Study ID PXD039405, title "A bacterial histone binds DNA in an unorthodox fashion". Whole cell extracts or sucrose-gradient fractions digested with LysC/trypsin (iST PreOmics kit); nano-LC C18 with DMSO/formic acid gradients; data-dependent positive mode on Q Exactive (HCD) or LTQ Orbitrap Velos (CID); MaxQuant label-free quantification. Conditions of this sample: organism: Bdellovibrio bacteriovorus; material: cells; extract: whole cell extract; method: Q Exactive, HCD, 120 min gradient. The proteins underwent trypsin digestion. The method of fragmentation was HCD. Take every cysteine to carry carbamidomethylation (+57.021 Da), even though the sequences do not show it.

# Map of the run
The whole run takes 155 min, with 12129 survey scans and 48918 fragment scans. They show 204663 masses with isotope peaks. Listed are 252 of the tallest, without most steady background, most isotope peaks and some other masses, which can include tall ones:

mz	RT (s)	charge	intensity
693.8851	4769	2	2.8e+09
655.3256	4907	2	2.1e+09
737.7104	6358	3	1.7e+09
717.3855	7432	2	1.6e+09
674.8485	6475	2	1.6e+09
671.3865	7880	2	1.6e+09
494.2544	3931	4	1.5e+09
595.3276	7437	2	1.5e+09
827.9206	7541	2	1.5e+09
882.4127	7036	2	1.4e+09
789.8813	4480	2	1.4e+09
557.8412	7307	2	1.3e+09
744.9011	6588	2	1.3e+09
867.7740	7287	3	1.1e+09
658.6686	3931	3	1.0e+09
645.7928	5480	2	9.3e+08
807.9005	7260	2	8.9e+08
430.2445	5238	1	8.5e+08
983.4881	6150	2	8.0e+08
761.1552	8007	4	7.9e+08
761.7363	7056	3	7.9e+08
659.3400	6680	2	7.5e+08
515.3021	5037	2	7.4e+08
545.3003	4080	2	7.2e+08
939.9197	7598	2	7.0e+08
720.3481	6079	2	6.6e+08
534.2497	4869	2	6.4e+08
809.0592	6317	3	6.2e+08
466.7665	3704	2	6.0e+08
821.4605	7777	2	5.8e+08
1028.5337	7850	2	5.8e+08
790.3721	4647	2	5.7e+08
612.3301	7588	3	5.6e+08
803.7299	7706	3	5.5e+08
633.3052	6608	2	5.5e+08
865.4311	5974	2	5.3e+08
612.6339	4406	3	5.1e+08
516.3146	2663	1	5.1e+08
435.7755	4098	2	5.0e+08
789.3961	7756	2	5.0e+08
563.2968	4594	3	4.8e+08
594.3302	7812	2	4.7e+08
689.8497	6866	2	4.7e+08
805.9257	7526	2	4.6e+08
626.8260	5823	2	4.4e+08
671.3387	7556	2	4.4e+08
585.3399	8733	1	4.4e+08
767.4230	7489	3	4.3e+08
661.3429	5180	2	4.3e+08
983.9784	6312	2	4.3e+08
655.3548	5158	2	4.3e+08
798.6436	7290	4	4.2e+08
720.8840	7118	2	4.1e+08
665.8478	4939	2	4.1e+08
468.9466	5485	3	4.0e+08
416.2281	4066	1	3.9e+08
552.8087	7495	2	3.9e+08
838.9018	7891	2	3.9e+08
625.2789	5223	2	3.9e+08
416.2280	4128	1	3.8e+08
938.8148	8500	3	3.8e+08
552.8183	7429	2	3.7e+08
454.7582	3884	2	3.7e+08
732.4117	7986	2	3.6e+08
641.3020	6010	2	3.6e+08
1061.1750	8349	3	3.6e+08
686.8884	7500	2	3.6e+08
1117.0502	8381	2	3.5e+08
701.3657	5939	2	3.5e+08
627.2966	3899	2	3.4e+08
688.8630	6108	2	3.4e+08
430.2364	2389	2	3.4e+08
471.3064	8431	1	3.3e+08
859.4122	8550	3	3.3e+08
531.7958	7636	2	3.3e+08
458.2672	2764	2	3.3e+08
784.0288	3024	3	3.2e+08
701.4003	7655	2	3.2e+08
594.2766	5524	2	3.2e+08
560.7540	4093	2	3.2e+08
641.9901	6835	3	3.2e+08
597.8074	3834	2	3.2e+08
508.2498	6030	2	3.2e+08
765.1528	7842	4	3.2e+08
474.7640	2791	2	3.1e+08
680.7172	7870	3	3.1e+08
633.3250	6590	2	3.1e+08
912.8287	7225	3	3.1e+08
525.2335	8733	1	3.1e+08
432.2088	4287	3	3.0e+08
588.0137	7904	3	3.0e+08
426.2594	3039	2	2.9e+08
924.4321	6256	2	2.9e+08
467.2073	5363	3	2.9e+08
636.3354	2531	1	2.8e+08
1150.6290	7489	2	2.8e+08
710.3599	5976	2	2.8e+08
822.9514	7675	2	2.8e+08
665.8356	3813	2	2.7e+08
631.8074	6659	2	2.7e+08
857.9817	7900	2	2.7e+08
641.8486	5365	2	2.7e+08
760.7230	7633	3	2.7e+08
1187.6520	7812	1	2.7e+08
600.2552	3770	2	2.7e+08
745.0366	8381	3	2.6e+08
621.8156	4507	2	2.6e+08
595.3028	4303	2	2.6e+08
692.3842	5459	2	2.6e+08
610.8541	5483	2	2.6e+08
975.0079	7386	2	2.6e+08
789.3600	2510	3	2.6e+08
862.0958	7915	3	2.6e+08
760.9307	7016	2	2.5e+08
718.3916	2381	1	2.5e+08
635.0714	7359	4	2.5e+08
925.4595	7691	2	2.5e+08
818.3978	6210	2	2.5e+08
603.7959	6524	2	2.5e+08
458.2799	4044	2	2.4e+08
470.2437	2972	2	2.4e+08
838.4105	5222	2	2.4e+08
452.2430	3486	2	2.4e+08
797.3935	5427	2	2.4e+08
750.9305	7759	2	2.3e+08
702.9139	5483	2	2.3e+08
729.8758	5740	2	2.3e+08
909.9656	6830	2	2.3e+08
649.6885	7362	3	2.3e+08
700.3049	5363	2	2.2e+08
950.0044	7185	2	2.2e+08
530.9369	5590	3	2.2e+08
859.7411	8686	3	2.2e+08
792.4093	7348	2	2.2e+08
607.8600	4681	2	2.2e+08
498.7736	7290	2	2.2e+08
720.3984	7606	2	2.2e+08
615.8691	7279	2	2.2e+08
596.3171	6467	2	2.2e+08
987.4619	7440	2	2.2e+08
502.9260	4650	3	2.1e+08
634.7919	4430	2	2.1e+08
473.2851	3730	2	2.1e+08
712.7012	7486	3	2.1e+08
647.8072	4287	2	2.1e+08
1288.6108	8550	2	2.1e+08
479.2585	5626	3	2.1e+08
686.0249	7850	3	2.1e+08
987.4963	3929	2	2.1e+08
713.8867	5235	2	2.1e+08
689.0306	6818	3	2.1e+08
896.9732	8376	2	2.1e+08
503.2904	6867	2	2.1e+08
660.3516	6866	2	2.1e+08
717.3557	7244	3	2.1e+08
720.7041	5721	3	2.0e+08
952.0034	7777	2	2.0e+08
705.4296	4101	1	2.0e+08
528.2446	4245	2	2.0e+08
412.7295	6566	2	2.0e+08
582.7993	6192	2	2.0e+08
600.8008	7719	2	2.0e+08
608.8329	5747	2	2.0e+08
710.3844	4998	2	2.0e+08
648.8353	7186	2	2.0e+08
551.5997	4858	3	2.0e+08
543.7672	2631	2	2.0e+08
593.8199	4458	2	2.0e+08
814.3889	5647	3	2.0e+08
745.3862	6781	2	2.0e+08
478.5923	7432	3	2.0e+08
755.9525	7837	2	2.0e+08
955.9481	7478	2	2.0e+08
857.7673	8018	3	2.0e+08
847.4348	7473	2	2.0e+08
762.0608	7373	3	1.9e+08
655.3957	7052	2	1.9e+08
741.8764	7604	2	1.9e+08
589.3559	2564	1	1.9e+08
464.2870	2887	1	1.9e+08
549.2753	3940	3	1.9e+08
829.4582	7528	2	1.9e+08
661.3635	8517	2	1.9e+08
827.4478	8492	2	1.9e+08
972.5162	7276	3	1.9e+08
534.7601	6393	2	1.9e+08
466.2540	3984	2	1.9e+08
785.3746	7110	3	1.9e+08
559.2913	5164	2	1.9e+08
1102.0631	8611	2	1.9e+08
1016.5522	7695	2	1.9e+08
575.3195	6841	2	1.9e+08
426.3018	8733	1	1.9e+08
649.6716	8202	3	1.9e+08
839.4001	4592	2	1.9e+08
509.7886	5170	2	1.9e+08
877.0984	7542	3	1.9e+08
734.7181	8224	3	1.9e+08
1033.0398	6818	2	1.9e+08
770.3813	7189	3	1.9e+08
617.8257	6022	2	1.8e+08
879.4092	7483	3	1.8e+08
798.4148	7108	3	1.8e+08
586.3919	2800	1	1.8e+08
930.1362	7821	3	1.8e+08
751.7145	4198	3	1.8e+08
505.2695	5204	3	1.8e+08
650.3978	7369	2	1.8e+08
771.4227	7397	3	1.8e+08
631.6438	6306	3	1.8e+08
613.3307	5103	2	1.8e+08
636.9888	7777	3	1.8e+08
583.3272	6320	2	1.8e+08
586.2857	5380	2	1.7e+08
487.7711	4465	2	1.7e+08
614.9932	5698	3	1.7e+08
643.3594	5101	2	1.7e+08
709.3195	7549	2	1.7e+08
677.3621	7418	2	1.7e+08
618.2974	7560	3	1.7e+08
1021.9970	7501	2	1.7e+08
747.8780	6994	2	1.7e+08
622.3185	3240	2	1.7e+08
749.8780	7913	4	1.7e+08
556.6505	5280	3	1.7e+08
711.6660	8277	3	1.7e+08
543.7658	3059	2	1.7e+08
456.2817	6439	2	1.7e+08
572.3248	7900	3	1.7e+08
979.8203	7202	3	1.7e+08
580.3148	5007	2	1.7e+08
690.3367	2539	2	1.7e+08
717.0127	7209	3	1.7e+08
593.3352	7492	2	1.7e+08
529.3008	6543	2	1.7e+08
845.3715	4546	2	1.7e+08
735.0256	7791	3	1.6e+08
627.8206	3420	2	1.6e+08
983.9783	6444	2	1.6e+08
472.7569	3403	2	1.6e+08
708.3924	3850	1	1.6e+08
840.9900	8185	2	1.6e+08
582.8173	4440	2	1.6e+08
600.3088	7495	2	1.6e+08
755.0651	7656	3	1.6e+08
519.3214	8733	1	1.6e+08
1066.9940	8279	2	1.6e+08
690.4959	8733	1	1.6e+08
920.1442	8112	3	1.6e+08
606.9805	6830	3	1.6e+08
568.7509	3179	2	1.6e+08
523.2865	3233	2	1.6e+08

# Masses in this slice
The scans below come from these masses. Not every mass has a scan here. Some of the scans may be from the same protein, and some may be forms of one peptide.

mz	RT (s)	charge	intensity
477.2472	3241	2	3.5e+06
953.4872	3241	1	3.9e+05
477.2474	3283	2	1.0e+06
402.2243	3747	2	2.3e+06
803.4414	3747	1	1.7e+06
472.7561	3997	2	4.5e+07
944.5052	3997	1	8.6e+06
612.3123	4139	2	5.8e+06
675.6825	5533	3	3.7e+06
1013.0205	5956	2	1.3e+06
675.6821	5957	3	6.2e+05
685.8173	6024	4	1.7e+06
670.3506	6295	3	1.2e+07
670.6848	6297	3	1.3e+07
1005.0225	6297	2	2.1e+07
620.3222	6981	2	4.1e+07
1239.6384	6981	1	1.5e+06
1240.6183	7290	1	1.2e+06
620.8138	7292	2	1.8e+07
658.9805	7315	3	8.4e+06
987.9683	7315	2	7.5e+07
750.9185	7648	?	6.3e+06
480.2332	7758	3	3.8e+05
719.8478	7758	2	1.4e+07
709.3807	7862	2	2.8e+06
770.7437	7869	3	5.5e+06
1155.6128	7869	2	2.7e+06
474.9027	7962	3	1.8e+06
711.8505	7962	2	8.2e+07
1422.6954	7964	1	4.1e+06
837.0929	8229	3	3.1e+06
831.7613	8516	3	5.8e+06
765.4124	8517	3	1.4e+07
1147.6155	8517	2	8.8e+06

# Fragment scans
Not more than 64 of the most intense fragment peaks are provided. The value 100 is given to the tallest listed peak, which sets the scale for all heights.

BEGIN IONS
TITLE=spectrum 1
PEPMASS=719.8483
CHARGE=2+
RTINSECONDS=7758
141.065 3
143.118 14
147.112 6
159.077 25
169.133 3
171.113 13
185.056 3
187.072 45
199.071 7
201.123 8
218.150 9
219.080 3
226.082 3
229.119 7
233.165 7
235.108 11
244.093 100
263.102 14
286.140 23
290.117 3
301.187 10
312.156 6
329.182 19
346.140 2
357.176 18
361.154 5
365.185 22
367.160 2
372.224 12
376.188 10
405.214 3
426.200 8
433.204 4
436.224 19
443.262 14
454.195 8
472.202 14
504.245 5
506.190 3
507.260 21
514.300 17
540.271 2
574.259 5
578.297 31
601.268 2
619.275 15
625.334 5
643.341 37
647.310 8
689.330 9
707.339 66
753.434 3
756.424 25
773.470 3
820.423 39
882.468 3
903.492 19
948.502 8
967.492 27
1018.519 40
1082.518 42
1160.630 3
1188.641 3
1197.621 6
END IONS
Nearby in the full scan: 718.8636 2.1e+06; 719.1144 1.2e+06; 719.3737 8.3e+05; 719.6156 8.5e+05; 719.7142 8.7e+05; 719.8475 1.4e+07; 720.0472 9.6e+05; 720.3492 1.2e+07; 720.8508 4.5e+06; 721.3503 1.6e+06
Candidate peptides:
* DAGLDFIEAAAM[+15.9949]AK | 0.99
Matched peaks: {"147.112": "y1", "218.150": "y2", "365.185": "y3", "436.224": "y4", "507.260": "y5", "578.297": "y6", "707.339": "y7", "820.423": "y8", "967.492": "y9", "1082.518": "y10", "187.072": "b2", "244.093": "b3", "357.176": "b4", "472.202": "b5", "619.275": "b6", "201.123": "y2-NH3", "301.187": "y3-CH4SO", "372.224": "y4-CH4SO", "443.262": "y5-CH4SO", "514.300": "y6-CH4SO", "643.341": "y7-CH4SO", "689.330": "y7-H2O", "756.424": "y8-CH4SO", "903.492": "y9-CH4SO", "1018.519": "y10-CH4SO", "226.082": "b3-H2O", "454.195": "b5-H2O", "159.077": "a2", "329.182": "a4", "143.118": "internal GL-CO", "171.113": "internal GL", "219.080": "internal AM[+15.9949]", "229.119": "internal LD", "235.108": "internal DF-CO", "263.102": "internal DF", "286.140": "internal GLD", "290.117": "internal AAM[+15.9949]", "361.154": "internal AAAM[+15.9949]", "376.188": "internal LDF"}

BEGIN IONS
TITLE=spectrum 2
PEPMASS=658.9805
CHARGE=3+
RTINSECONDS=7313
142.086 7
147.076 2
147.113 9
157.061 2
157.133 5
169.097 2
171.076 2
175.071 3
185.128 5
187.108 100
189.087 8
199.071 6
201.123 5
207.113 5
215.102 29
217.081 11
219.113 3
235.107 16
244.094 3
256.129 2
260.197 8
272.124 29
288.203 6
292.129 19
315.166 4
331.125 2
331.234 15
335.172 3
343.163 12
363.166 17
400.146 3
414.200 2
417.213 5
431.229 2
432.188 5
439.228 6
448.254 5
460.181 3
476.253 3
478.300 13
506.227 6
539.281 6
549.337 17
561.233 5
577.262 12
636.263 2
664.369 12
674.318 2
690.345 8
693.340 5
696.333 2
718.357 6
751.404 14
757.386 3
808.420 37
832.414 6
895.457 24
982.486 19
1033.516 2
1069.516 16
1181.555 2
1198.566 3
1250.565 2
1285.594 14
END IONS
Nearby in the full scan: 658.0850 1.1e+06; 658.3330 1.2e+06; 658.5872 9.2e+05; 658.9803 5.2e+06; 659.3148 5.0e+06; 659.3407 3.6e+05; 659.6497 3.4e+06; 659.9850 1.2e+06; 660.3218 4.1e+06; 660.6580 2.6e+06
Candidate peptides:
* DVGAYALSESSSGSDAFALK | 0.99
Matched peaks: {"147.113": "y1", "260.197": "y2", "331.234": "y3", "478.300": "y4", "549.337": "y5", "664.369": "y6", "751.404": "y7", "808.420": "y8", "895.457": "y9", "982.486": "y10", "1069.516": "y11", "1198.566": "y12", "1285.594": "y13", "215.102": "b2", "272.124": "b3", "343.163": "b4", "506.227": "b5", "577.262": "b6", "690.345": "b7", "439.228": "y9-H2O(2+)", "187.108": "a2", "315.166": "a4", "147.076": "internal SS-CO", "157.061": "internal SS-H2O", "157.133": "internal AL-CO", "175.071": "internal SS", "185.128": "internal AL", "189.087": "internal SE-CO", "199.071": "internal SE-H2O", "201.123": "internal LS", "207.113": "internal AY-CO", "217.081": "internal SE", "219.113": "internal AF", "235.107": "internal AY", "292.129": "internal GAY", "331.125": "internal GSDA", "363.166": "internal GAYA"}

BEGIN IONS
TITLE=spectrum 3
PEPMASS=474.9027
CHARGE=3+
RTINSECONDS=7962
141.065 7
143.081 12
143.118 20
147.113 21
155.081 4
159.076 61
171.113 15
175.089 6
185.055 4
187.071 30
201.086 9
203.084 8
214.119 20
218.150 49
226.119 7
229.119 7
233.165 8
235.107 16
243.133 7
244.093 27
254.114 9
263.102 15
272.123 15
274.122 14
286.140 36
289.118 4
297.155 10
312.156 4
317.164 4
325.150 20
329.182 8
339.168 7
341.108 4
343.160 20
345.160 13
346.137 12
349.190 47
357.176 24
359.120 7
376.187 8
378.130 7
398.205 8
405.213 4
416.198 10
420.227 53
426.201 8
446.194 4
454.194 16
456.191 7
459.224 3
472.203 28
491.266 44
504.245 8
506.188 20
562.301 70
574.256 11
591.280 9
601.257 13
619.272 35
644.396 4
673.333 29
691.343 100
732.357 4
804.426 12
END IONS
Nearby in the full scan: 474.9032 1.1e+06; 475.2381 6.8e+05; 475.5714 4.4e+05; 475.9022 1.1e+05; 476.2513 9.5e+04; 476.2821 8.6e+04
Compared with scan 1, this peptide measures about 16.00 Da lighter. Recurring here: that scan's b2, b3, b4, b5, b6, y1 and y2. Moved by the same mass: that scan's y3 to 349.190, y4 to 420.227, y5 to 491.266, y6 to 562.301, y7 to 691.343.
Candidate peptides:
* DAGLDFIEAAAMAK | 0.99
Matched peaks: {"147.113": "y1", "218.150": "y2", "349.190": "y3", "420.227": "y4", "491.266": "y5", "562.301": "y6", "691.343": "y7", "804.426": "y8", "187.071": "b2", "244.093": "b3", "357.176": "b4", "472.203": "b5", "619.272": "b6", "732.357": "b7", "673.333": "y7-H2O", "339.168": "b4-H2O", "454.194": "b5-H2O", "601.257": "b6-H2O", "159.076": "a2", "329.182": "a4", "591.280": "a6", "143.081": "internal AA", "143.118": "internal GL-CO", "171.113": "internal GL", "175.089": "internal AM-CO", "201.086": "internal EA", "203.084": "internal AM", "214.119": "internal AAA", "229.119": "internal LD", "235.107": "internal DF-CO", "243.133": "internal IE", "254.114": "internal EAA-H2O", "263.102": "internal DF", "272.123": "internal EAA", "274.122": "internal AAM", "286.140": "internal GLD", "343.160": "internal EAAA", "345.160": "internal AAAM", "376.187": "internal LDF"}

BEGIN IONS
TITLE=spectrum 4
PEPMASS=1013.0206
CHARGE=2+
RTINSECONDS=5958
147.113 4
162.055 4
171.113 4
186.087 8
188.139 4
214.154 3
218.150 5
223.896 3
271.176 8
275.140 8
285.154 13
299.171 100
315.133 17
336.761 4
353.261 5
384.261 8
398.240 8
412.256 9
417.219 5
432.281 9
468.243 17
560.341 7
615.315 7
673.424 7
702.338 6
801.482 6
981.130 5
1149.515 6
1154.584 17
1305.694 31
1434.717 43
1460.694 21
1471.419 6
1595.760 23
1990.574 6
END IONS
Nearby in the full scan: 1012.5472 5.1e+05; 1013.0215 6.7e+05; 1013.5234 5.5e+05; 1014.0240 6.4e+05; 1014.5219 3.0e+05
Candidate peptides:
* IGQIYEGTTNM[+15.9949]QLQTIAK | 0.99
Matched peaks: {"147.113": "y1", "218.150": "y2", "432.281": "y4", "560.341": "y5", "673.424": "y6", "801.482": "y7", "171.113": "b2", "299.171": "b3", "412.256": "b4", "1595.760": "y14-H2O", "271.176": "a3", "384.261": "a4", "186.087": "internal GQ"}

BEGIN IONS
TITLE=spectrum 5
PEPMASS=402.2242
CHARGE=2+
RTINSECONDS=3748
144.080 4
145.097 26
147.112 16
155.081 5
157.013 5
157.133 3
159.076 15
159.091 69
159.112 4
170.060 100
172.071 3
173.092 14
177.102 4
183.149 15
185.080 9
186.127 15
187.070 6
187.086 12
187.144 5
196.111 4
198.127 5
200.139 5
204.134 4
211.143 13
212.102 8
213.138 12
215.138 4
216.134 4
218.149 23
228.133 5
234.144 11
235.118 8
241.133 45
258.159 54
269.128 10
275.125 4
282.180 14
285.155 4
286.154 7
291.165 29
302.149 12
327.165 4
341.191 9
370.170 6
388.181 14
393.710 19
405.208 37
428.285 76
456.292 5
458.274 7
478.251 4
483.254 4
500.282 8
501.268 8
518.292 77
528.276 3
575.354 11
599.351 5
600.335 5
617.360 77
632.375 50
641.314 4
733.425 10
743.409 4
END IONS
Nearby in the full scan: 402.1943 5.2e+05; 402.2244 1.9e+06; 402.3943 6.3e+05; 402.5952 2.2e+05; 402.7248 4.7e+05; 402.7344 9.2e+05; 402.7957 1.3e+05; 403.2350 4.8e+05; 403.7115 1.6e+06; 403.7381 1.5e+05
Candidate peptides:
* WVLNGSK | 0.99
Matched peaks: {"147.112": "y1", "234.144": "y2", "291.165": "y3", "405.208": "y4", "518.292": "y5", "617.360": "y6", "286.154": "b2", "216.134": "y2-H2O", "388.181": "y4-NH3", "500.282": "y5-H2O", "501.268": "y5-NH3", "599.351": "y6-H2O", "600.335": "y6-NH3", "258.159": "a2", "393.710": "p-NH3(2+)", "172.071": "internal NG", "200.139": "internal LN-CO", "228.133": "internal LN", "285.155": "internal LNG", "159.091": "Imm-W"}

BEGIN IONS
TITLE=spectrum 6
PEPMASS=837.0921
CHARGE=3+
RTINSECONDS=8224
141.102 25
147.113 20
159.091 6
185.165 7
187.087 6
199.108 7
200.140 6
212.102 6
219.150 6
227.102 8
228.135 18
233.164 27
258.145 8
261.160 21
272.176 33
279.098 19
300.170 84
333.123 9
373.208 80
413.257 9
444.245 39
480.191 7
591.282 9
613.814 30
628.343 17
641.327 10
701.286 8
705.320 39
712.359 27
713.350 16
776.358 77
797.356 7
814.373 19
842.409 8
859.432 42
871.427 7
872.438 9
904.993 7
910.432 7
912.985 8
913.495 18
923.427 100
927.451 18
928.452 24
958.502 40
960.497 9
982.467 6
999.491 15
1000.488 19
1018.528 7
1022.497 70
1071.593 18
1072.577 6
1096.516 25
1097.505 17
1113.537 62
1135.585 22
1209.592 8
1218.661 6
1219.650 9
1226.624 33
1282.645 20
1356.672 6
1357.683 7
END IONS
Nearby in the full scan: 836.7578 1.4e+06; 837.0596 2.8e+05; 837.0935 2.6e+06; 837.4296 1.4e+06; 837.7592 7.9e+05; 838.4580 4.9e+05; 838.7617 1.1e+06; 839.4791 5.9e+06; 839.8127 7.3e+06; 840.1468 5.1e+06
Candidate peptides:
* LWITNGNEANIFIVFANM[+15.9949]APEK selected as M+1 | 0.99
Matched peaks: {"147.113": "y1", "373.208": "y3", "444.245": "y4", "591.282": "y5", "705.320": "y6", "776.358": "y7", "923.427": "y8", "1022.497": "y9", "1135.585": "y10", "1282.645": "y11", "300.170": "b2", "413.257": "b3", "628.343": "b5", "928.452": "b8", "999.491": "b9", "1113.537": "b10", "1226.624": "b11", "258.145": "y2-H2O", "641.327": "y6-CH4SO", "712.359": "y7-CH4SO", "859.432": "y8-CH4SO", "958.502": "y9-CH4SO", "910.432": "b8-H2O", "982.467": "b9-NH3", "1096.516": "b10-NH3", "1209.592": "b11-NH3", "1356.672": "b12-NH3", "272.176": "a2", "199.108": "internal PE-CO", "200.140": "internal NI-CO", "227.102": "internal PE", "228.135": "internal NI", "233.164": "internal IF-CO", "261.160": "internal IF", "333.123": "internal ANM[+15.9949]", "480.191": "internal FANM[+15.9949]", "159.091": "Imm-W", "1000.488": "b9 iso1", "1357.683": "b12-NH3 iso1"}

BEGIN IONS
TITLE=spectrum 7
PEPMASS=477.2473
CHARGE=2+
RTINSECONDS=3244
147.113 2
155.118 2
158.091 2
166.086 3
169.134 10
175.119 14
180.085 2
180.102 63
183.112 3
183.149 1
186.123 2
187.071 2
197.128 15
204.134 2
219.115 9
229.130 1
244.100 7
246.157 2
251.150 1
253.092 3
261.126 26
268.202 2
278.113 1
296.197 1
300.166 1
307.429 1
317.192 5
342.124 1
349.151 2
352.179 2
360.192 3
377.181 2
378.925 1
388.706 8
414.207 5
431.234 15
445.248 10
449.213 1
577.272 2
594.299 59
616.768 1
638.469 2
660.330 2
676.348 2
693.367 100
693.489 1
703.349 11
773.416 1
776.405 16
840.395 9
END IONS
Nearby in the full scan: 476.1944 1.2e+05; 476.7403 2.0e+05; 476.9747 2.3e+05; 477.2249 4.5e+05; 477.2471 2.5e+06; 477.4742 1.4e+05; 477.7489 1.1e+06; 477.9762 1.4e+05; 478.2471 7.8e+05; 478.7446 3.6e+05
Candidate peptides:
* LM[+15.9949]VYNAAR | 0.99
Matched peaks: {"175.119": "y1", "246.157": "y2", "317.192": "y3", "431.234": "y4", "594.299": "y5", "693.367": "y6", "840.395": "y7", "261.126": "b2", "360.192": "b3", "158.091": "y1-NH3", "229.130": "y2-NH3", "300.166": "y3-NH3", "414.207": "y4-NH3", "577.272": "y5-NH3", "776.405": "y7-CH4SO", "197.128": "b2-CH4SO", "296.197": "b3-CH4SO", "445.248": "p-CH4SO(2+)", "278.113": "internal YN", "349.151": "internal YNA", "377.181": "internal VYN"}

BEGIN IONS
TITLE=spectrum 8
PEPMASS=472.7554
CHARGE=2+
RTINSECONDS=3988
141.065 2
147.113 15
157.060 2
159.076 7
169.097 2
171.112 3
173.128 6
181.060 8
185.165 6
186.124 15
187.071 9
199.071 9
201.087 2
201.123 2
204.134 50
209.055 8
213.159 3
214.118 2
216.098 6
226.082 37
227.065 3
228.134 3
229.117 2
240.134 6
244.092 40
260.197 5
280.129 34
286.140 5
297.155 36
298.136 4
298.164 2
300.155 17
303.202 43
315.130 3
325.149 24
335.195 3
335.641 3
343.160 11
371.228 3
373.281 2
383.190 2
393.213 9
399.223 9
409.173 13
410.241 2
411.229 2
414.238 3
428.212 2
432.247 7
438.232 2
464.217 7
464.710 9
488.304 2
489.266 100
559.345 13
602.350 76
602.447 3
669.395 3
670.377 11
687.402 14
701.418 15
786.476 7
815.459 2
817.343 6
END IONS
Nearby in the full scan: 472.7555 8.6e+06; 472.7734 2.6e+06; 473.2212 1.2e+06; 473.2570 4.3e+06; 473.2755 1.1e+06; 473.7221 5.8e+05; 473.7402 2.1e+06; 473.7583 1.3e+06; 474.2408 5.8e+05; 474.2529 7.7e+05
Candidate peptides:
* ENVLGEVGK | 0.99
Matched peaks: {"147.113": "y1", "204.134": "y2", "303.202": "y3", "432.247": "y4", "489.266": "y5", "602.350": "y6", "701.418": "y7", "815.459": "y8", "244.092": "b2", "343.160": "b3", "186.124": "y2-H2O", "414.238": "y4-H2O", "226.082": "b2-H2O", "227.065": "b2-NH3", "325.149": "b3-H2O", "438.232": "b4-H2O", "216.098": "a2", "171.112": "internal LG", "185.165": "internal VL-CO", "187.071": "internal GE", "201.123": "internal EV-CO", "213.159": "internal VL", "214.118": "internal NV", "229.117": "internal EV", "286.140": "internal GEV", "300.155": "internal LGE", "399.223": "internal VLGE"}
Probable second peptide in the scan: GTVQADILK, 2+, precursor 472.77. Ions: b2 159.076, y2 260.197, y3 373.281, y4 488.304, y5 559.345, y6 687.402, y7 786.476

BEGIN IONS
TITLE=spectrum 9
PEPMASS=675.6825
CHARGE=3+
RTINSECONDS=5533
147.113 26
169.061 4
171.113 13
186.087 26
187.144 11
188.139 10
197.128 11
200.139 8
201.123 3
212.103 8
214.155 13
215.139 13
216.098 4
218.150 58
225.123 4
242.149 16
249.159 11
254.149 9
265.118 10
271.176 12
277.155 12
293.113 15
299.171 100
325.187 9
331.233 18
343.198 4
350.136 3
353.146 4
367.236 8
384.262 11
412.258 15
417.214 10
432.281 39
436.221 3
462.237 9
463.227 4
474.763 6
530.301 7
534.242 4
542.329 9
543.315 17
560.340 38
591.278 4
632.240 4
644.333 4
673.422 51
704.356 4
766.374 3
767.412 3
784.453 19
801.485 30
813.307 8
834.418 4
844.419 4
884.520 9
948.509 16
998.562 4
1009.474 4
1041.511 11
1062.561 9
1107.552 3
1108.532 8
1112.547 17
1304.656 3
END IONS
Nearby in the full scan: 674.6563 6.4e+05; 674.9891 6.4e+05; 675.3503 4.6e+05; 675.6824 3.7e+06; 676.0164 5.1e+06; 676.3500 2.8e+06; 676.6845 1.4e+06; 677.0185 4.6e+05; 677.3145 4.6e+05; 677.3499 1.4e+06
The same neutral mass as scan 4, in a different charge state, but 7 min earlier. Shared peaks include scan 4's b3, b4, y1, y2, y4, y5, y6 and y7.
Candidate peptides:
* IGQIYEGTTNM[+15.9949]QLQTIAK | 0.99
Matched peaks: {"147.113": "y1", "218.150": "y2", "331.233": "y3", "432.281": "y4", "560.340": "y5", "673.422": "y6", "801.485": "y7", "948.509": "y8", "474.763": "y8(2+)", "1062.561": "y9", "171.113": "b2", "299.171": "b3", "412.258": "b4", "704.356": "b6", "200.139": "y2-H2O", "201.123": "y2-NH3", "542.329": "y5-H2O", "543.315": "y5-NH3", "784.453": "y7-NH3", "884.520": "y8-CH4SO", "998.562": "y9-CH4SO", "1304.656": "y12-NH3", "844.419": "b8-H2O", "271.176": "a3", "384.262": "a4", "186.087": "internal GQ", "187.144": "internal TI-CO", "197.128": "internal TI-H2O", "214.155": "internal QI-CO", "215.139": "internal TI", "216.098": "internal TN", "242.149": "internal QI", "249.159": "internal IY-CO", "265.118": "internal YE-CO", "277.155": "internal IY", "293.113": "internal YE", "325.187": "internal LQT-H2O", "343.198": "internal LQT", "350.136": "internal YEG", "462.237": "internal GQIY"}

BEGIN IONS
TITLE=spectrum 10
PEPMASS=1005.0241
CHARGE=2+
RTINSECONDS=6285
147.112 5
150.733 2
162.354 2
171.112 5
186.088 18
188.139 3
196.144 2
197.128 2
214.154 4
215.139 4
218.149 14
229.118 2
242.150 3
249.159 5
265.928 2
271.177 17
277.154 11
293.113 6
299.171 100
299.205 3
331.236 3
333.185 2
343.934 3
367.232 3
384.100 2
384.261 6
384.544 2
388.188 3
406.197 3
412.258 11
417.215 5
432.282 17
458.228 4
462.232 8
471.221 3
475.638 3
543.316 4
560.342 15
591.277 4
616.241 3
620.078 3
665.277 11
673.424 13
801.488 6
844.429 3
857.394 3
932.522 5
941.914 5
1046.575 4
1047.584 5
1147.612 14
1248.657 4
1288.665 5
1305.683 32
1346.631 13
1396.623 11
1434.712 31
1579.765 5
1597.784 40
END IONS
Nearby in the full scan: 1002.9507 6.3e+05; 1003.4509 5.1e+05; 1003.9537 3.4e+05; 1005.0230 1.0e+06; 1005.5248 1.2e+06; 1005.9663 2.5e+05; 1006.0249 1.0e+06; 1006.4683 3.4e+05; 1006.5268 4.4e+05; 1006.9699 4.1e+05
Relative to scan 9, this peptide measures about 15.99 Da lighter. Recurring here: that scan's b4, y1, y2, y3, y4, y5, y6 and y7. Shifted by that mass: that scan's y8 to 932.522, y9 to 1046.575.
Candidate peptides:
* IGQIYEGTTNMQLQTIAK | 0.99
Matched peaks: {"147.112": "y1", "218.149": "y2", "331.236": "y3", "432.282": "y4", "560.342": "y5", "673.424": "y6", "801.488": "y7", "932.522": "y8", "1046.575": "y9", "1147.612": "y10", "1248.657": "y11", "1305.683": "y12", "1434.712": "y13", "1597.784": "y14", "171.112": "b2", "299.171": "b3", "412.258": "b4", "543.316": "y5-NH3", "1288.665": "y12-NH3", "1579.765": "y14-H2O", "844.429": "b8-H2O", "271.177": "a3", "384.261": "a4", "186.088": "internal GQ", "197.128": "internal TI-H2O", "214.154": "internal QI-CO", "215.139": "internal TI", "242.150": "internal QI", "249.159": "internal IY-CO", "277.154": "internal IY", "293.113": "internal YE", "388.188": "internal IYE-H2O", "406.197": "internal IYE", "462.232": "internal GQIY", "1047.584": "y9 iso1"}

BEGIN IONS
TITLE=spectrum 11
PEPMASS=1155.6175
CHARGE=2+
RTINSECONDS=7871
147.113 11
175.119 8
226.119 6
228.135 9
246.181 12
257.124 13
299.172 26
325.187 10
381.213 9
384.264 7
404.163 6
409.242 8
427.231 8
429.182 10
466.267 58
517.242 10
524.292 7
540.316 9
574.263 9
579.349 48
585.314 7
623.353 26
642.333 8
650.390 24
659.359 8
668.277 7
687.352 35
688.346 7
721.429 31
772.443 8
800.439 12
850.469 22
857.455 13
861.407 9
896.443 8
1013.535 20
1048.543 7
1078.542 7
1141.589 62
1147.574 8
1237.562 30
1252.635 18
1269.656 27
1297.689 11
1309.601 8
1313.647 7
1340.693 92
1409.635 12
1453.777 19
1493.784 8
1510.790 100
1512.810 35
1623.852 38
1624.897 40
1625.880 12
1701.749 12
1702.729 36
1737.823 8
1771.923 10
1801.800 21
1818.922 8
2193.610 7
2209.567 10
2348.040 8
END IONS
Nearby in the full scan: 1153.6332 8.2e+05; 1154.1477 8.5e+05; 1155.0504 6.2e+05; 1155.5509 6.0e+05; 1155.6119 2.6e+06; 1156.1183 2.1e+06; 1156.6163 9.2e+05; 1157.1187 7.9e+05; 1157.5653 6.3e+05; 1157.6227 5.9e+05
Candidate peptides:
* IGIGAQM[+15.9949]IGIAQGAYEAALGYVK | 0.99
Matched peaks: {"147.113": "y1", "246.181": "y2", "409.242": "y3", "466.267": "y4", "579.349": "y5", "650.390": "y6", "721.429": "y7", "850.469": "y8", "1013.535": "y9", "1141.589": "y11", "1269.656": "y12", "1340.693": "y13", "1453.777": "y14", "1510.790": "y15", "1623.852": "y16", "540.316": "b6", "687.352": "b7", "800.439": "b8", "857.455": "b9", "1297.689": "b14", "1252.635": "y12-NH3", "1493.784": "y15-NH3", "623.353": "b7-CH4SO", "659.359": "a7", "772.443": "a8", "228.135": "internal GIG", "257.124": "internal GAQ", "299.172": "internal GIGA", "404.163": "internal GAQM[+15.9949]"}

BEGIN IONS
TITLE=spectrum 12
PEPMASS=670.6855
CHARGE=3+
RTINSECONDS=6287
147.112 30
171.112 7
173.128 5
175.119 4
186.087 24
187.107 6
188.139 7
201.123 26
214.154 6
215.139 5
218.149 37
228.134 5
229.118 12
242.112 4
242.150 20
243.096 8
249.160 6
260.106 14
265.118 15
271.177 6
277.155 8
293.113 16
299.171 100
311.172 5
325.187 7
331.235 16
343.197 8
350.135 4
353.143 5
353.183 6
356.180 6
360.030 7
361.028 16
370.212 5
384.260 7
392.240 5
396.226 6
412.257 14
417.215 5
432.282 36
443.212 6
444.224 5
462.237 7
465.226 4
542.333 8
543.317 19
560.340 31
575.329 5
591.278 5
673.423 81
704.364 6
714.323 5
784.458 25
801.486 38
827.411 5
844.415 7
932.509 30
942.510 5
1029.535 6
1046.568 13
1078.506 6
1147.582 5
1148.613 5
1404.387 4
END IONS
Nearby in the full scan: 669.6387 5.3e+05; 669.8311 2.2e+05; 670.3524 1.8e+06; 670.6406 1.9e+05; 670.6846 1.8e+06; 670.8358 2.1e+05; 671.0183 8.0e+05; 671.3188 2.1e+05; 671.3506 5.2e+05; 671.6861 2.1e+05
Candidate peptides:
* IGQIYEGTTNMQLQTIAK selected as M+1 | 0.99
Matched peaks: {"147.112": "y1", "218.149": "y2", "331.235": "y3", "432.282": "y4", "560.340": "y5", "673.423": "y6", "801.486": "y7", "1046.568": "y9", "171.112": "b2", "299.171": "b3", "412.257": "b4", "704.364": "b6", "201.123": "y2-NH3", "542.333": "y5-H2O", "543.317": "y5-NH3", "784.458": "y7-NH3", "392.240": "y7-H2O(2+)", "1029.535": "y9-NH3", "844.415": "b8-H2O", "271.177": "a3", "384.260": "a4", "186.087": "internal GQ", "214.154": "internal QI-CO", "215.139": "internal TI", "242.150": "internal QI", "249.160": "internal IY-CO", "260.106": "internal MQ", "265.118": "internal YE-CO", "277.155": "internal IY", "293.113": "internal YE", "325.187": "internal LQT-H2O", "343.197": "internal LQT", "350.135": "internal YEG", "370.212": "internal QLQ", "462.237": "internal GQIY"}

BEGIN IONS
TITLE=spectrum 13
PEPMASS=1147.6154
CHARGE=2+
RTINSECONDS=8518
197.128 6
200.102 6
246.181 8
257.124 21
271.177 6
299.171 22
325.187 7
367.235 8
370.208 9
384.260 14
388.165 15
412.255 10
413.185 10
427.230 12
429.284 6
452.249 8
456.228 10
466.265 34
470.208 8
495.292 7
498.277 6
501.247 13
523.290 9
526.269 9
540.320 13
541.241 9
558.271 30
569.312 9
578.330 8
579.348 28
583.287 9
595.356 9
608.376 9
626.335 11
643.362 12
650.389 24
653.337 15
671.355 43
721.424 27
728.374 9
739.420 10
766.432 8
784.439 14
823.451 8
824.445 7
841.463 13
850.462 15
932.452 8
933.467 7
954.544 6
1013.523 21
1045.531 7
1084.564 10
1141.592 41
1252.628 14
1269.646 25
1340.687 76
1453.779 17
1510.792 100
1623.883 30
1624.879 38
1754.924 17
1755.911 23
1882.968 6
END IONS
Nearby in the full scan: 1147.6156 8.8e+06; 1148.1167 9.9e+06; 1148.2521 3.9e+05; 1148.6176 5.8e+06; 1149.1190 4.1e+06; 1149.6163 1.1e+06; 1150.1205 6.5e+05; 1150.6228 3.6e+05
Against scan 11, this peptide measures about 16.00 Da lighter. Recurring here: scan 11's y8, y9, y11, y12, y13, y14, y15 and y16. Shifted by that mass: that scan's b7 to 671.355, b8 to 784.439, b9 to 841.463.
Candidate peptides:
* IGIGAQMIGIAQGAYEAALGYVK | 0.99
Matched peaks: {"246.181": "y2", "466.265": "y4", "579.348": "y5", "650.389": "y6", "721.424": "y7", "850.462": "y8", "1013.523": "y9", "1084.564": "y10", "1141.592": "y11", "1269.646": "y12", "1340.687": "y13", "1453.779": "y14", "1510.792": "y15", "1623.883": "y16", "1754.924": "y17", "1882.968": "y18", "412.255": "b5", "540.320": "b6", "671.355": "b7", "784.439": "b8", "841.463": "b9", "954.544": "b10", "1252.628": "y12-NH3", "933.467": "y18-NH3(2+)", "523.290": "b6-NH3", "653.337": "b7-H2O", "766.432": "b8-H2O", "823.451": "b9-H2O", "824.445": "b9-NH3", "384.260": "a5", "643.362": "a7", "200.102": "internal AQ", "257.124": "internal GAQ", "299.171": "internal GIGA", "370.208": "internal IGAQ", "388.165": "internal GAQM", "1624.879": "y16 iso1"}

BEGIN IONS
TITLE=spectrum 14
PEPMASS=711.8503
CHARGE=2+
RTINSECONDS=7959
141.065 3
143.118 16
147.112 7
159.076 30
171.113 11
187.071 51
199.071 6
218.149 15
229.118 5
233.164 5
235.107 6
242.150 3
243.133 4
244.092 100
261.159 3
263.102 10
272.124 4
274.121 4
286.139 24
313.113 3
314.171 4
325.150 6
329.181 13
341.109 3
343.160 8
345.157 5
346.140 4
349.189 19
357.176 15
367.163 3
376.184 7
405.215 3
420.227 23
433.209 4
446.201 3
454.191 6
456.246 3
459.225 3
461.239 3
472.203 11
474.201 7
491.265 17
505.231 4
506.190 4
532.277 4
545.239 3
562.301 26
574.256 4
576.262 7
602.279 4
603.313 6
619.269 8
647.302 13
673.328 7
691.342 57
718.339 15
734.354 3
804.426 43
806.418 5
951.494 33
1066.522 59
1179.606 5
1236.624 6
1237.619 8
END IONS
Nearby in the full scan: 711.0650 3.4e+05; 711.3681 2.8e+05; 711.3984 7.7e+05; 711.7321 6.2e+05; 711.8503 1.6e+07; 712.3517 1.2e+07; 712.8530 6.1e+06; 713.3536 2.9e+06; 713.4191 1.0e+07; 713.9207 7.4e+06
Same neutral mass as scan 3, at another charge and at about the same time. The peaks in common include that scan's y1, y2, y3, y4, y5, y6, y7 and y8.
Candidate peptides:
* DAGLDFIEAAAMAK | 0.99
Matched peaks: {"147.112": "y1", "218.149": "y2", "349.189": "y3", "420.227": "y4", "491.265": "y5", "562.301": "y6", "691.342": "y7", "804.426": "y8", "951.494": "y9", "1066.522": "y10", "1179.606": "y11", "1236.624": "y12", "187.071": "b2", "244.092": "b3", "357.176": "b4", "472.203": "b5", "619.269": "b6", "673.328": "y7-H2O", "454.191": "b5-H2O", "159.076": "a2", "329.181": "a4", "143.118": "internal GL-CO", "171.113": "internal GL", "229.118": "internal LD", "233.164": "internal FI-CO", "235.107": "internal DF-CO", "242.150": "internal AGL", "243.133": "internal IE", "261.159": "internal FI", "263.102": "internal DF", "272.124": "internal EAA", "274.121": "internal AAM", "286.139": "internal GLD", "314.171": "internal IEA", "343.160": "internal EAAA", "345.157": "internal AAAM", "376.184": "internal LDF", "433.209": "internal GLDF", "461.239": "internal FIEA", "505.231": "internal DFIE", "1237.619": "y12 iso1"}

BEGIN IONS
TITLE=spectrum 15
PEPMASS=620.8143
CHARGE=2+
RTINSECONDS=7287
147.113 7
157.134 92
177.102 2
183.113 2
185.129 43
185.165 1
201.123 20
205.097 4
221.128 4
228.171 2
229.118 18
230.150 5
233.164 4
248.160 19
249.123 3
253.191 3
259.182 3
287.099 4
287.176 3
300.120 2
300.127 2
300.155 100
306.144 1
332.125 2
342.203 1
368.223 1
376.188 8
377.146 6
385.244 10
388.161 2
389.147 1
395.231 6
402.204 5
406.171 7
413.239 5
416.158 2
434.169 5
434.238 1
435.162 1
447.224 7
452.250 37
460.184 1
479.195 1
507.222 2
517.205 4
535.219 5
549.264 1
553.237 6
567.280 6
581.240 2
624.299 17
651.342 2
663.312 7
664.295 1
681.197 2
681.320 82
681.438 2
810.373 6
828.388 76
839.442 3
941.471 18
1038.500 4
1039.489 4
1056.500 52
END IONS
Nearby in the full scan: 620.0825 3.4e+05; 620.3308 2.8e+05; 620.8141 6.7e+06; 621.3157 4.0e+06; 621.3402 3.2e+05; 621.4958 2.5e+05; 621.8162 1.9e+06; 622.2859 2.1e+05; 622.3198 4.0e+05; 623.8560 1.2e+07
Candidate peptides:
* AIDLFGGN[+0.9840]GFTK | 0.99
Matched peaks: {"147.113": "y1", "248.160": "y2", "395.231": "y3", "452.250": "y4", "567.280": "y5", "624.299": "y6", "681.320": "y7", "828.388": "y8", "941.471": "y9", "1056.500": "y10", "185.129": "b2", "300.155": "b3", "413.239": "b4", "230.150": "y2-H2O", "434.238": "y4-H2O", "549.264": "y5-H2O", "663.312": "y7-H2O", "664.295": "y7-NH3", "810.373": "y8-H2O", "157.134": "a2", "385.244": "a4", "177.102": "internal FG-CO", "201.123": "internal ID-CO", "205.097": "internal FG", "221.128": "internal FT-CO", "229.118": "internal ID", "249.123": "internal FT", "287.099": "internal GGN[+0.9840]G", "306.144": "internal GFT", "342.203": "internal IDL", "376.188": "internal DLF", "377.146": "internal FGGN[+0.9840]"}

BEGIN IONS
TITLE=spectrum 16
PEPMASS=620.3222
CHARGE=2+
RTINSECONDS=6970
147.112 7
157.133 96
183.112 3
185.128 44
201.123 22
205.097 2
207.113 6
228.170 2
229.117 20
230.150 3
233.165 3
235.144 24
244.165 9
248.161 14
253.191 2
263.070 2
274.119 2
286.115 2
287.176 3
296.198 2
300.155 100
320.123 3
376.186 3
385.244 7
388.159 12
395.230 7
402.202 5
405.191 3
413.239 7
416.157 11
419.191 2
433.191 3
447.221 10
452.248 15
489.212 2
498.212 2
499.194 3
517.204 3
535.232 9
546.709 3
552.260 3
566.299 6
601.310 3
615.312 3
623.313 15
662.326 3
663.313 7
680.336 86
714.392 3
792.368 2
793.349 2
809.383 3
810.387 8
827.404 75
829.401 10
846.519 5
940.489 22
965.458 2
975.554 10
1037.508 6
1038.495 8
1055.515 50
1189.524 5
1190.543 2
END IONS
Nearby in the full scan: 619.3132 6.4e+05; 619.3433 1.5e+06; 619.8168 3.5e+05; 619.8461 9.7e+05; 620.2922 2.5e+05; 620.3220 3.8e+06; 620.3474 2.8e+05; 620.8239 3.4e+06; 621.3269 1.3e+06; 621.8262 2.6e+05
Relative to scan 15, the neutral mass is about 0.98 Da lighter. Recurring here: that scan's b2, b3, b4, y1, y2, y3 and y4. Moved by the same mass: scan 15's y5 to 566.299, y6 to 623.313, y7 to 680.336, y8 to 827.404, y9 to 940.489.
Candidate peptides:
* AIDLFGGNGFTK | 0.99
Matched peaks: {"147.112": "y1", "248.161": "y2", "395.230": "y3", "452.248": "y4", "566.299": "y5", "623.313": "y6", "680.336": "y7", "827.404": "y8", "940.489": "y9", "1055.515": "y10", "185.128": "b2", "300.155": "b3", "413.239": "b4", "230.150": "y2-H2O", "662.326": "y7-H2O", "663.313": "y7-NH3", "1037.508": "y10-H2O", "1038.495": "y10-NH3", "157.133": "a2", "385.244": "a4", "201.123": "internal ID-CO", "205.097": "internal FG", "229.117": "internal ID", "286.115": "internal GGNG", "376.186": "internal DLF"}

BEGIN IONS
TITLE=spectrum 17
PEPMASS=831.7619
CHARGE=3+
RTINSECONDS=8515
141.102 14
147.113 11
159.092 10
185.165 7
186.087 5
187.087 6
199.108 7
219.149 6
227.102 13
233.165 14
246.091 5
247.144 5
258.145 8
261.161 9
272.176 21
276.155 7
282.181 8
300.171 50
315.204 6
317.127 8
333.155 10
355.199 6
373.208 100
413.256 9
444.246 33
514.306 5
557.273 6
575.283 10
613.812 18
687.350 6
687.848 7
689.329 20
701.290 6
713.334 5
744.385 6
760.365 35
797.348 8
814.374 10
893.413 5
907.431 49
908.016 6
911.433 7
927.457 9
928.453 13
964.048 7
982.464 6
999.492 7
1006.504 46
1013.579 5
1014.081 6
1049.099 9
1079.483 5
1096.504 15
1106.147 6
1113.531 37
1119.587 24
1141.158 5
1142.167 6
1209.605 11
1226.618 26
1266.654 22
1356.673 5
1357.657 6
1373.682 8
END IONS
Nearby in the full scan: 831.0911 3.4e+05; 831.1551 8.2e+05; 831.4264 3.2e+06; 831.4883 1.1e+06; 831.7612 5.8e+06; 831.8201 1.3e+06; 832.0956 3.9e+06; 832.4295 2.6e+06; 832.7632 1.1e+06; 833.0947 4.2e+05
Candidate peptides:
* LWITNGNEANIFIVFANMAPEK selected as M+1 | 0.99
Matched peaks: {"147.113": "y1", "276.155": "y2", "373.208": "y3", "444.246": "y4", "575.283": "y5", "689.329": "y6", "760.365": "y7", "907.431": "y8", "1006.504": "y9", "1119.587": "y10", "1266.654": "y11", "300.171": "b2", "413.256": "b3", "514.306": "b4", "928.453": "b8", "999.492": "b9", "1113.531": "b10", "1226.618": "b11", "1373.682": "b12", "258.145": "y2-H2O", "355.199": "y3-H2O", "557.273": "y5-H2O", "911.433": "b8-NH3", "982.464": "b9-NH3", "1096.504": "b10-NH3", "272.176": "a2", "186.087": "internal AN", "199.108": "internal PE-CO", "219.149": "internal VF-CO", "227.102": "internal PE", "233.165": "internal IF-CO", "246.091": "internal NM", "247.144": "internal VF", "261.161": "internal IF", "317.127": "internal ANM", "333.155": "internal FAN", "159.092": "Imm-W"}

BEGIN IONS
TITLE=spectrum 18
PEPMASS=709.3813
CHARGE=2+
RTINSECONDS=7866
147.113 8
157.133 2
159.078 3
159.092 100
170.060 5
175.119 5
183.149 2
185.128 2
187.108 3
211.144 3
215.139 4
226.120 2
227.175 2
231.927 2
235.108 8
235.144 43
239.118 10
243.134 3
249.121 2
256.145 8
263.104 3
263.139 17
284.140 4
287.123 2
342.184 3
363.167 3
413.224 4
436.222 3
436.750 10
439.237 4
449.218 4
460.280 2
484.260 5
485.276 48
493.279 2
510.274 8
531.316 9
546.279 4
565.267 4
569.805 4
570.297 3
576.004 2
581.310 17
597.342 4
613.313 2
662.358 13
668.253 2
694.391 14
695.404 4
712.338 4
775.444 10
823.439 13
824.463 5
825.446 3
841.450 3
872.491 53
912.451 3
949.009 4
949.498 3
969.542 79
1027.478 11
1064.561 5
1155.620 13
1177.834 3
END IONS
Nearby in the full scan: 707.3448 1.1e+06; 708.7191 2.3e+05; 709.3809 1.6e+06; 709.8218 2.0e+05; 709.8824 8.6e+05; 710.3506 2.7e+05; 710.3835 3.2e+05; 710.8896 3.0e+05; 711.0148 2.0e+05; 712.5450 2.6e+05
Candidate peptides:
* YVWPPLMAAIEK | 0.99
Matched peaks: {"147.113": "y1", "460.280": "y4", "531.316": "y5", "662.358": "y6", "775.444": "y7", "872.491": "y8", "436.750": "y8(2+)", "969.542": "y9", "485.276": "y9(2+)", "1155.620": "y10", "263.139": "b2", "449.218": "b3", "546.279": "b4", "569.805": "y10-NH3(2+)", "235.144": "a2", "157.133": "internal AI-CO", "183.149": "internal PL-CO", "185.128": "internal AI", "211.144": "internal PL", "215.139": "internal IE-CO", "243.134": "internal IE", "256.145": "internal WP-CO", "284.140": "internal WP", "342.184": "internal PLM", "413.224": "internal PLMA", "439.237": "internal PPLM", "484.260": "internal PLMAA", "510.274": "internal PPLMA", "581.310": "internal PPLMAA", "597.342": "internal PLMAAI", "159.092": "Imm-W"}

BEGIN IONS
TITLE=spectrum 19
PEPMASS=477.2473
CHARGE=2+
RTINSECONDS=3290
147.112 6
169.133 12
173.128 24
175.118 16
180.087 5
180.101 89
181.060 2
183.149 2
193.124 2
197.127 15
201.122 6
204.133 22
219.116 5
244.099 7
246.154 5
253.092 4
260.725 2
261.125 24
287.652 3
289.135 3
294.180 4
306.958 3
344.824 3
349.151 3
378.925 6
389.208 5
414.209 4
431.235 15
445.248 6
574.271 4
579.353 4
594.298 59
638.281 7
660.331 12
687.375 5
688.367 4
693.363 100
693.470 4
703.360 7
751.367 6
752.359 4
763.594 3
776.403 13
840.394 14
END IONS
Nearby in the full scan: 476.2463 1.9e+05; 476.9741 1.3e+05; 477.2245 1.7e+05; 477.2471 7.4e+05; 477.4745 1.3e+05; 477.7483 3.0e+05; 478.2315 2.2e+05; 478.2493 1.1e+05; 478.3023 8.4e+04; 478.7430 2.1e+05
The same precursor as scan 7. The peaks in common include scan 7's b2, y1, y2, y4, y5, y6 and y7.
Candidate peptides:
* LM[+15.9949]VYNAAR | 0.99
Matched peaks: {"175.118": "y1", "246.154": "y2", "431.235": "y4", "594.298": "y5", "693.363": "y6", "840.394": "y7", "261.125": "b2", "414.209": "y4-NH3", "289.135": "y5-NH3(2+)", "776.403": "y7-CH4SO", "197.127": "b2-CH4SO", "445.248": "p-CH4SO(2+)", "349.151": "internal YNA"}

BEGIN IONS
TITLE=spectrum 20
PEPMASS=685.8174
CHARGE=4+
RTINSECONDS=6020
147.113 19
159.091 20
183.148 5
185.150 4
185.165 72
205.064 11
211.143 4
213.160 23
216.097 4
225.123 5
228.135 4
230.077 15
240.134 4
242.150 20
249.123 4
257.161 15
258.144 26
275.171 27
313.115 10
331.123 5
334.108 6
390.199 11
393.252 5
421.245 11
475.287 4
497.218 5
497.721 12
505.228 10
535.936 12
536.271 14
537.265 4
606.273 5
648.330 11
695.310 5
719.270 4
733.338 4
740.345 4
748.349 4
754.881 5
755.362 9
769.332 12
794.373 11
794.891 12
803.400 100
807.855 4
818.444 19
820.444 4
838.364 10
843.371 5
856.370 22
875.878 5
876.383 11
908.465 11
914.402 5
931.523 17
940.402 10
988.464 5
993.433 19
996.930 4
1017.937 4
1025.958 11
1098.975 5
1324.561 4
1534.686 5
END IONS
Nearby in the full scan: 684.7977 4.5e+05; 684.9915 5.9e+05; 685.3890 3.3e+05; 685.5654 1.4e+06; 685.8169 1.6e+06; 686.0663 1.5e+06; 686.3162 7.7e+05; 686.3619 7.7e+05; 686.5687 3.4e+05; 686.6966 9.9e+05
Candidate peptides: none found

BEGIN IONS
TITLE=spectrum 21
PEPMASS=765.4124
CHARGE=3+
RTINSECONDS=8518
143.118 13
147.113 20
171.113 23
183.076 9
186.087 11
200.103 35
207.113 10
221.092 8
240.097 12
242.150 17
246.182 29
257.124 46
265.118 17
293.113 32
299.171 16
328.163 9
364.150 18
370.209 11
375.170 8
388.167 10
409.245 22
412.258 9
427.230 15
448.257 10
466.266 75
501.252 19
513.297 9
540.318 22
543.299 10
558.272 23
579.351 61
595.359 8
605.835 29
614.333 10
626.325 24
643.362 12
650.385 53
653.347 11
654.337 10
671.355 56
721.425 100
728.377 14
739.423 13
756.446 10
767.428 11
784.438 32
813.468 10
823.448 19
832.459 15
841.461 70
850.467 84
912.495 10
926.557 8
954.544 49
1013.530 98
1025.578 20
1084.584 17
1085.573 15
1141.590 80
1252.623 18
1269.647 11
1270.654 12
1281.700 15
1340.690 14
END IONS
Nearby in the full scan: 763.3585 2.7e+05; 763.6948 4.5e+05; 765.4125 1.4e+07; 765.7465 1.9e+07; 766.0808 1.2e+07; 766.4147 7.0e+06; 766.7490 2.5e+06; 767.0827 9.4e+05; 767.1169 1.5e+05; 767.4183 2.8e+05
Same neutral mass as scan 13, in a different charge state and at about the same time. Recurring here: that scan's y5, y6, y7, y8, y9, y11, y12 and y13.
Candidate peptides:
* IGIGAQMIGIAQGAYEAALGYVK | 0.99
Matched peaks: {"147.113": "y1", "246.182": "y2", "409.245": "y3", "466.266": "y4", "579.351": "y5", "650.385": "y6", "721.425": "y7", "850.467": "y8", "1013.530": "y9", "1141.590": "y11", "1269.647": "y12", "1340.690": "y13", "171.113": "b2", "412.258": "b5", "540.318": "b6", "671.355": "b7", "784.438": "b8", "841.461": "b9", "954.544": "b10", "1025.578": "b11", "1281.700": "b14", "448.257": "y4-H2O", "832.459": "y8-H2O", "1252.623": "y12-NH3", "626.325": "y12-H2O(2+)", "653.347": "b7-H2O", "823.448": "b9-H2O", "143.118": "a2", "643.362": "a7", "756.446": "a8", "813.468": "a9", "186.087": "internal QG", "200.103": "internal AQ", "221.092": "internal GY", "242.150": "internal IGA", "257.124": "internal GAQ", "265.118": "internal YE-CO", "293.113": "internal YE", "299.171": "internal GIGA", "328.163": "internal AQGA", "364.150": "internal AYE", "370.209": "internal IGAQ", "388.167": "internal GAQM", "1270.654": "y12 iso1"}

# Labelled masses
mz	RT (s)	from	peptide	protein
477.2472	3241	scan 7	LM[+15.9949]VYNAAR	Short/branched chain specific acyl-CoA dehydrogenase, mitochondrial (Q6MLN4)
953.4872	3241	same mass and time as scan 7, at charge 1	LM[+15.9949]VYNAAR	Short/branched chain specific acyl-CoA dehydrogenase, mitochondrial (Q6MLN4)
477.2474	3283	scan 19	LM[+15.9949]VYNAAR	Short/branched chain specific acyl-CoA dehydrogenase, mitochondrial (Q6MLN4)
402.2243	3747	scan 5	WVLNGSK	Short/branched chain specific acyl-CoA dehydrogenase, mitochondrial (Q6MLN4)
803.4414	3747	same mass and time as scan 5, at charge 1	WVLNGSK	Short/branched chain specific acyl-CoA dehydrogenase, mitochondrial (Q6MLN4)
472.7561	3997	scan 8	ENVLGEVGK	Short/branched chain specific acyl-CoA dehydrogenase, mitochondrial (Q6MLN4)
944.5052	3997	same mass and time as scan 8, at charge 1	ENVLGEVGK	Short/branched chain specific acyl-CoA dehydrogenase, mitochondrial (Q6MLN4)
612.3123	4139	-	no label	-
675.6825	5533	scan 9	IGQIYEGTTNM[+15.9949]QLQTIAK	Short/branched chain specific acyl-CoA dehydrogenase, mitochondrial (Q6MLN4)
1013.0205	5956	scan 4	IGQIYEGTTNM[+15.9949]QLQTIAK	Short/branched chain specific acyl-CoA dehydrogenase, mitochondrial (Q6MLN4)
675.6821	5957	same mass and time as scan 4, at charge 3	IGQIYEGTTNM[+15.9949]QLQTIAK	Short/branched chain specific acyl-CoA dehydrogenase, mitochondrial (Q6MLN4)
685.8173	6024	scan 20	no label	-
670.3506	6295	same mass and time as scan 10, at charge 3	IGQIYEGTTNMQLQTIAK	Short/branched chain specific acyl-CoA dehydrogenase, mitochondrial (Q6MLN4)
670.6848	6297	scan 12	IGQIYEGTTNMQLQTIAK selected as M+1	Short/branched chain specific acyl-CoA dehydrogenase, mitochondrial (Q6MLN4)
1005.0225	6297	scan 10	IGQIYEGTTNMQLQTIAK	Short/branched chain specific acyl-CoA dehydrogenase, mitochondrial (Q6MLN4)
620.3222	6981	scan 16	AIDLFGGNGFTK	Short/branched chain specific acyl-CoA dehydrogenase, mitochondrial (Q6MLN4)
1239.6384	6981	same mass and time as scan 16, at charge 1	AIDLFGGNGFTK	Short/branched chain specific acyl-CoA dehydrogenase, mitochondrial (Q6MLN4)
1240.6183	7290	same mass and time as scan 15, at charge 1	AIDLFGGN[+0.9840]GFTK	Short/branched chain specific acyl-CoA dehydrogenase, mitochondrial (Q6MLN4)
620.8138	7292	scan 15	AIDLFGGN[+0.9840]GFTK	Short/branched chain specific acyl-CoA dehydrogenase, mitochondrial (Q6MLN4)
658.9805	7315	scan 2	DVGAYALSESSSGSDAFALK	Short/branched chain specific acyl-CoA dehydrogenase, mitochondrial (Q6MLN4)
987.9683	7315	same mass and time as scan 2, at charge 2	DVGAYALSESSSGSDAFALK	Short/branched chain specific acyl-CoA dehydrogenase, mitochondrial (Q6MLN4)
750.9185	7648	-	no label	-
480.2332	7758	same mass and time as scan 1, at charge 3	DAGLDFIEAAAM[+15.9949]AK	Short/branched chain specific acyl-CoA dehydrogenase, mitochondrial (Q6MLN4)
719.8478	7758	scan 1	DAGLDFIEAAAM[+15.9949]AK	Short/branched chain specific acyl-CoA dehydrogenase, mitochondrial (Q6MLN4)
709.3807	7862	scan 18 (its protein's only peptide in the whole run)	YVWPPLMAAIEK	atpF (rests on one peptide)
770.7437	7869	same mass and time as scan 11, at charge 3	IGIGAQM[+15.9949]IGIAQGAYEAALGYVK	Short/branched chain specific acyl-CoA dehydrogenase, mitochondrial (Q6MLN4)
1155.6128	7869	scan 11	IGIGAQM[+15.9949]IGIAQGAYEAALGYVK	Short/branched chain specific acyl-CoA dehydrogenase, mitochondrial (Q6MLN4)
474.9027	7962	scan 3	DAGLDFIEAAAMAK	Short/branched chain specific acyl-CoA dehydrogenase, mitochondrial (Q6MLN4)
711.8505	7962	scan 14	DAGLDFIEAAAMAK	Short/branched chain specific acyl-CoA dehydrogenase, mitochondrial (Q6MLN4)
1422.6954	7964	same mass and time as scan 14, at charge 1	DAGLDFIEAAAMAK	Short/branched chain specific acyl-CoA dehydrogenase, mitochondrial (Q6MLN4)
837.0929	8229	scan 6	LWITNGNEANIFIVFANM[+15.9949]APEK selected as M+1	Short/branched chain specific acyl-CoA dehydrogenase, mitochondrial (Q6MLN4)
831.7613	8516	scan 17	LWITNGNEANIFIVFANMAPEK selected as M+1	Short/branched chain specific acyl-CoA dehydrogenase, mitochondrial (Q6MLN4)
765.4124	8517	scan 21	IGIGAQMIGIAQGAYEAALGYVK	Short/branched chain specific acyl-CoA dehydrogenase, mitochondrial (Q6MLN4)
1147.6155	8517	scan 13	IGIGAQMIGIAQGAYEAALGYVK	Short/branched chain specific acyl-CoA dehydrogenase, mitochondrial (Q6MLN4)

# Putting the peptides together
- Scans 1, 2, 3, 4, 5, 6, 7, 8, 9, 10, 11, 12, 13, 14, 15, 16, 17, 19 and 21: 9 peptides of Short/branched chain specific acyl-CoA dehydrogenase, mitochondrial (Bd1973, Q6MLN4). These scans cover residues 127-146, 156-184, 230-238, 252-274, 305-312, 315-328, 342-353 and 366-383 of its 388 residues.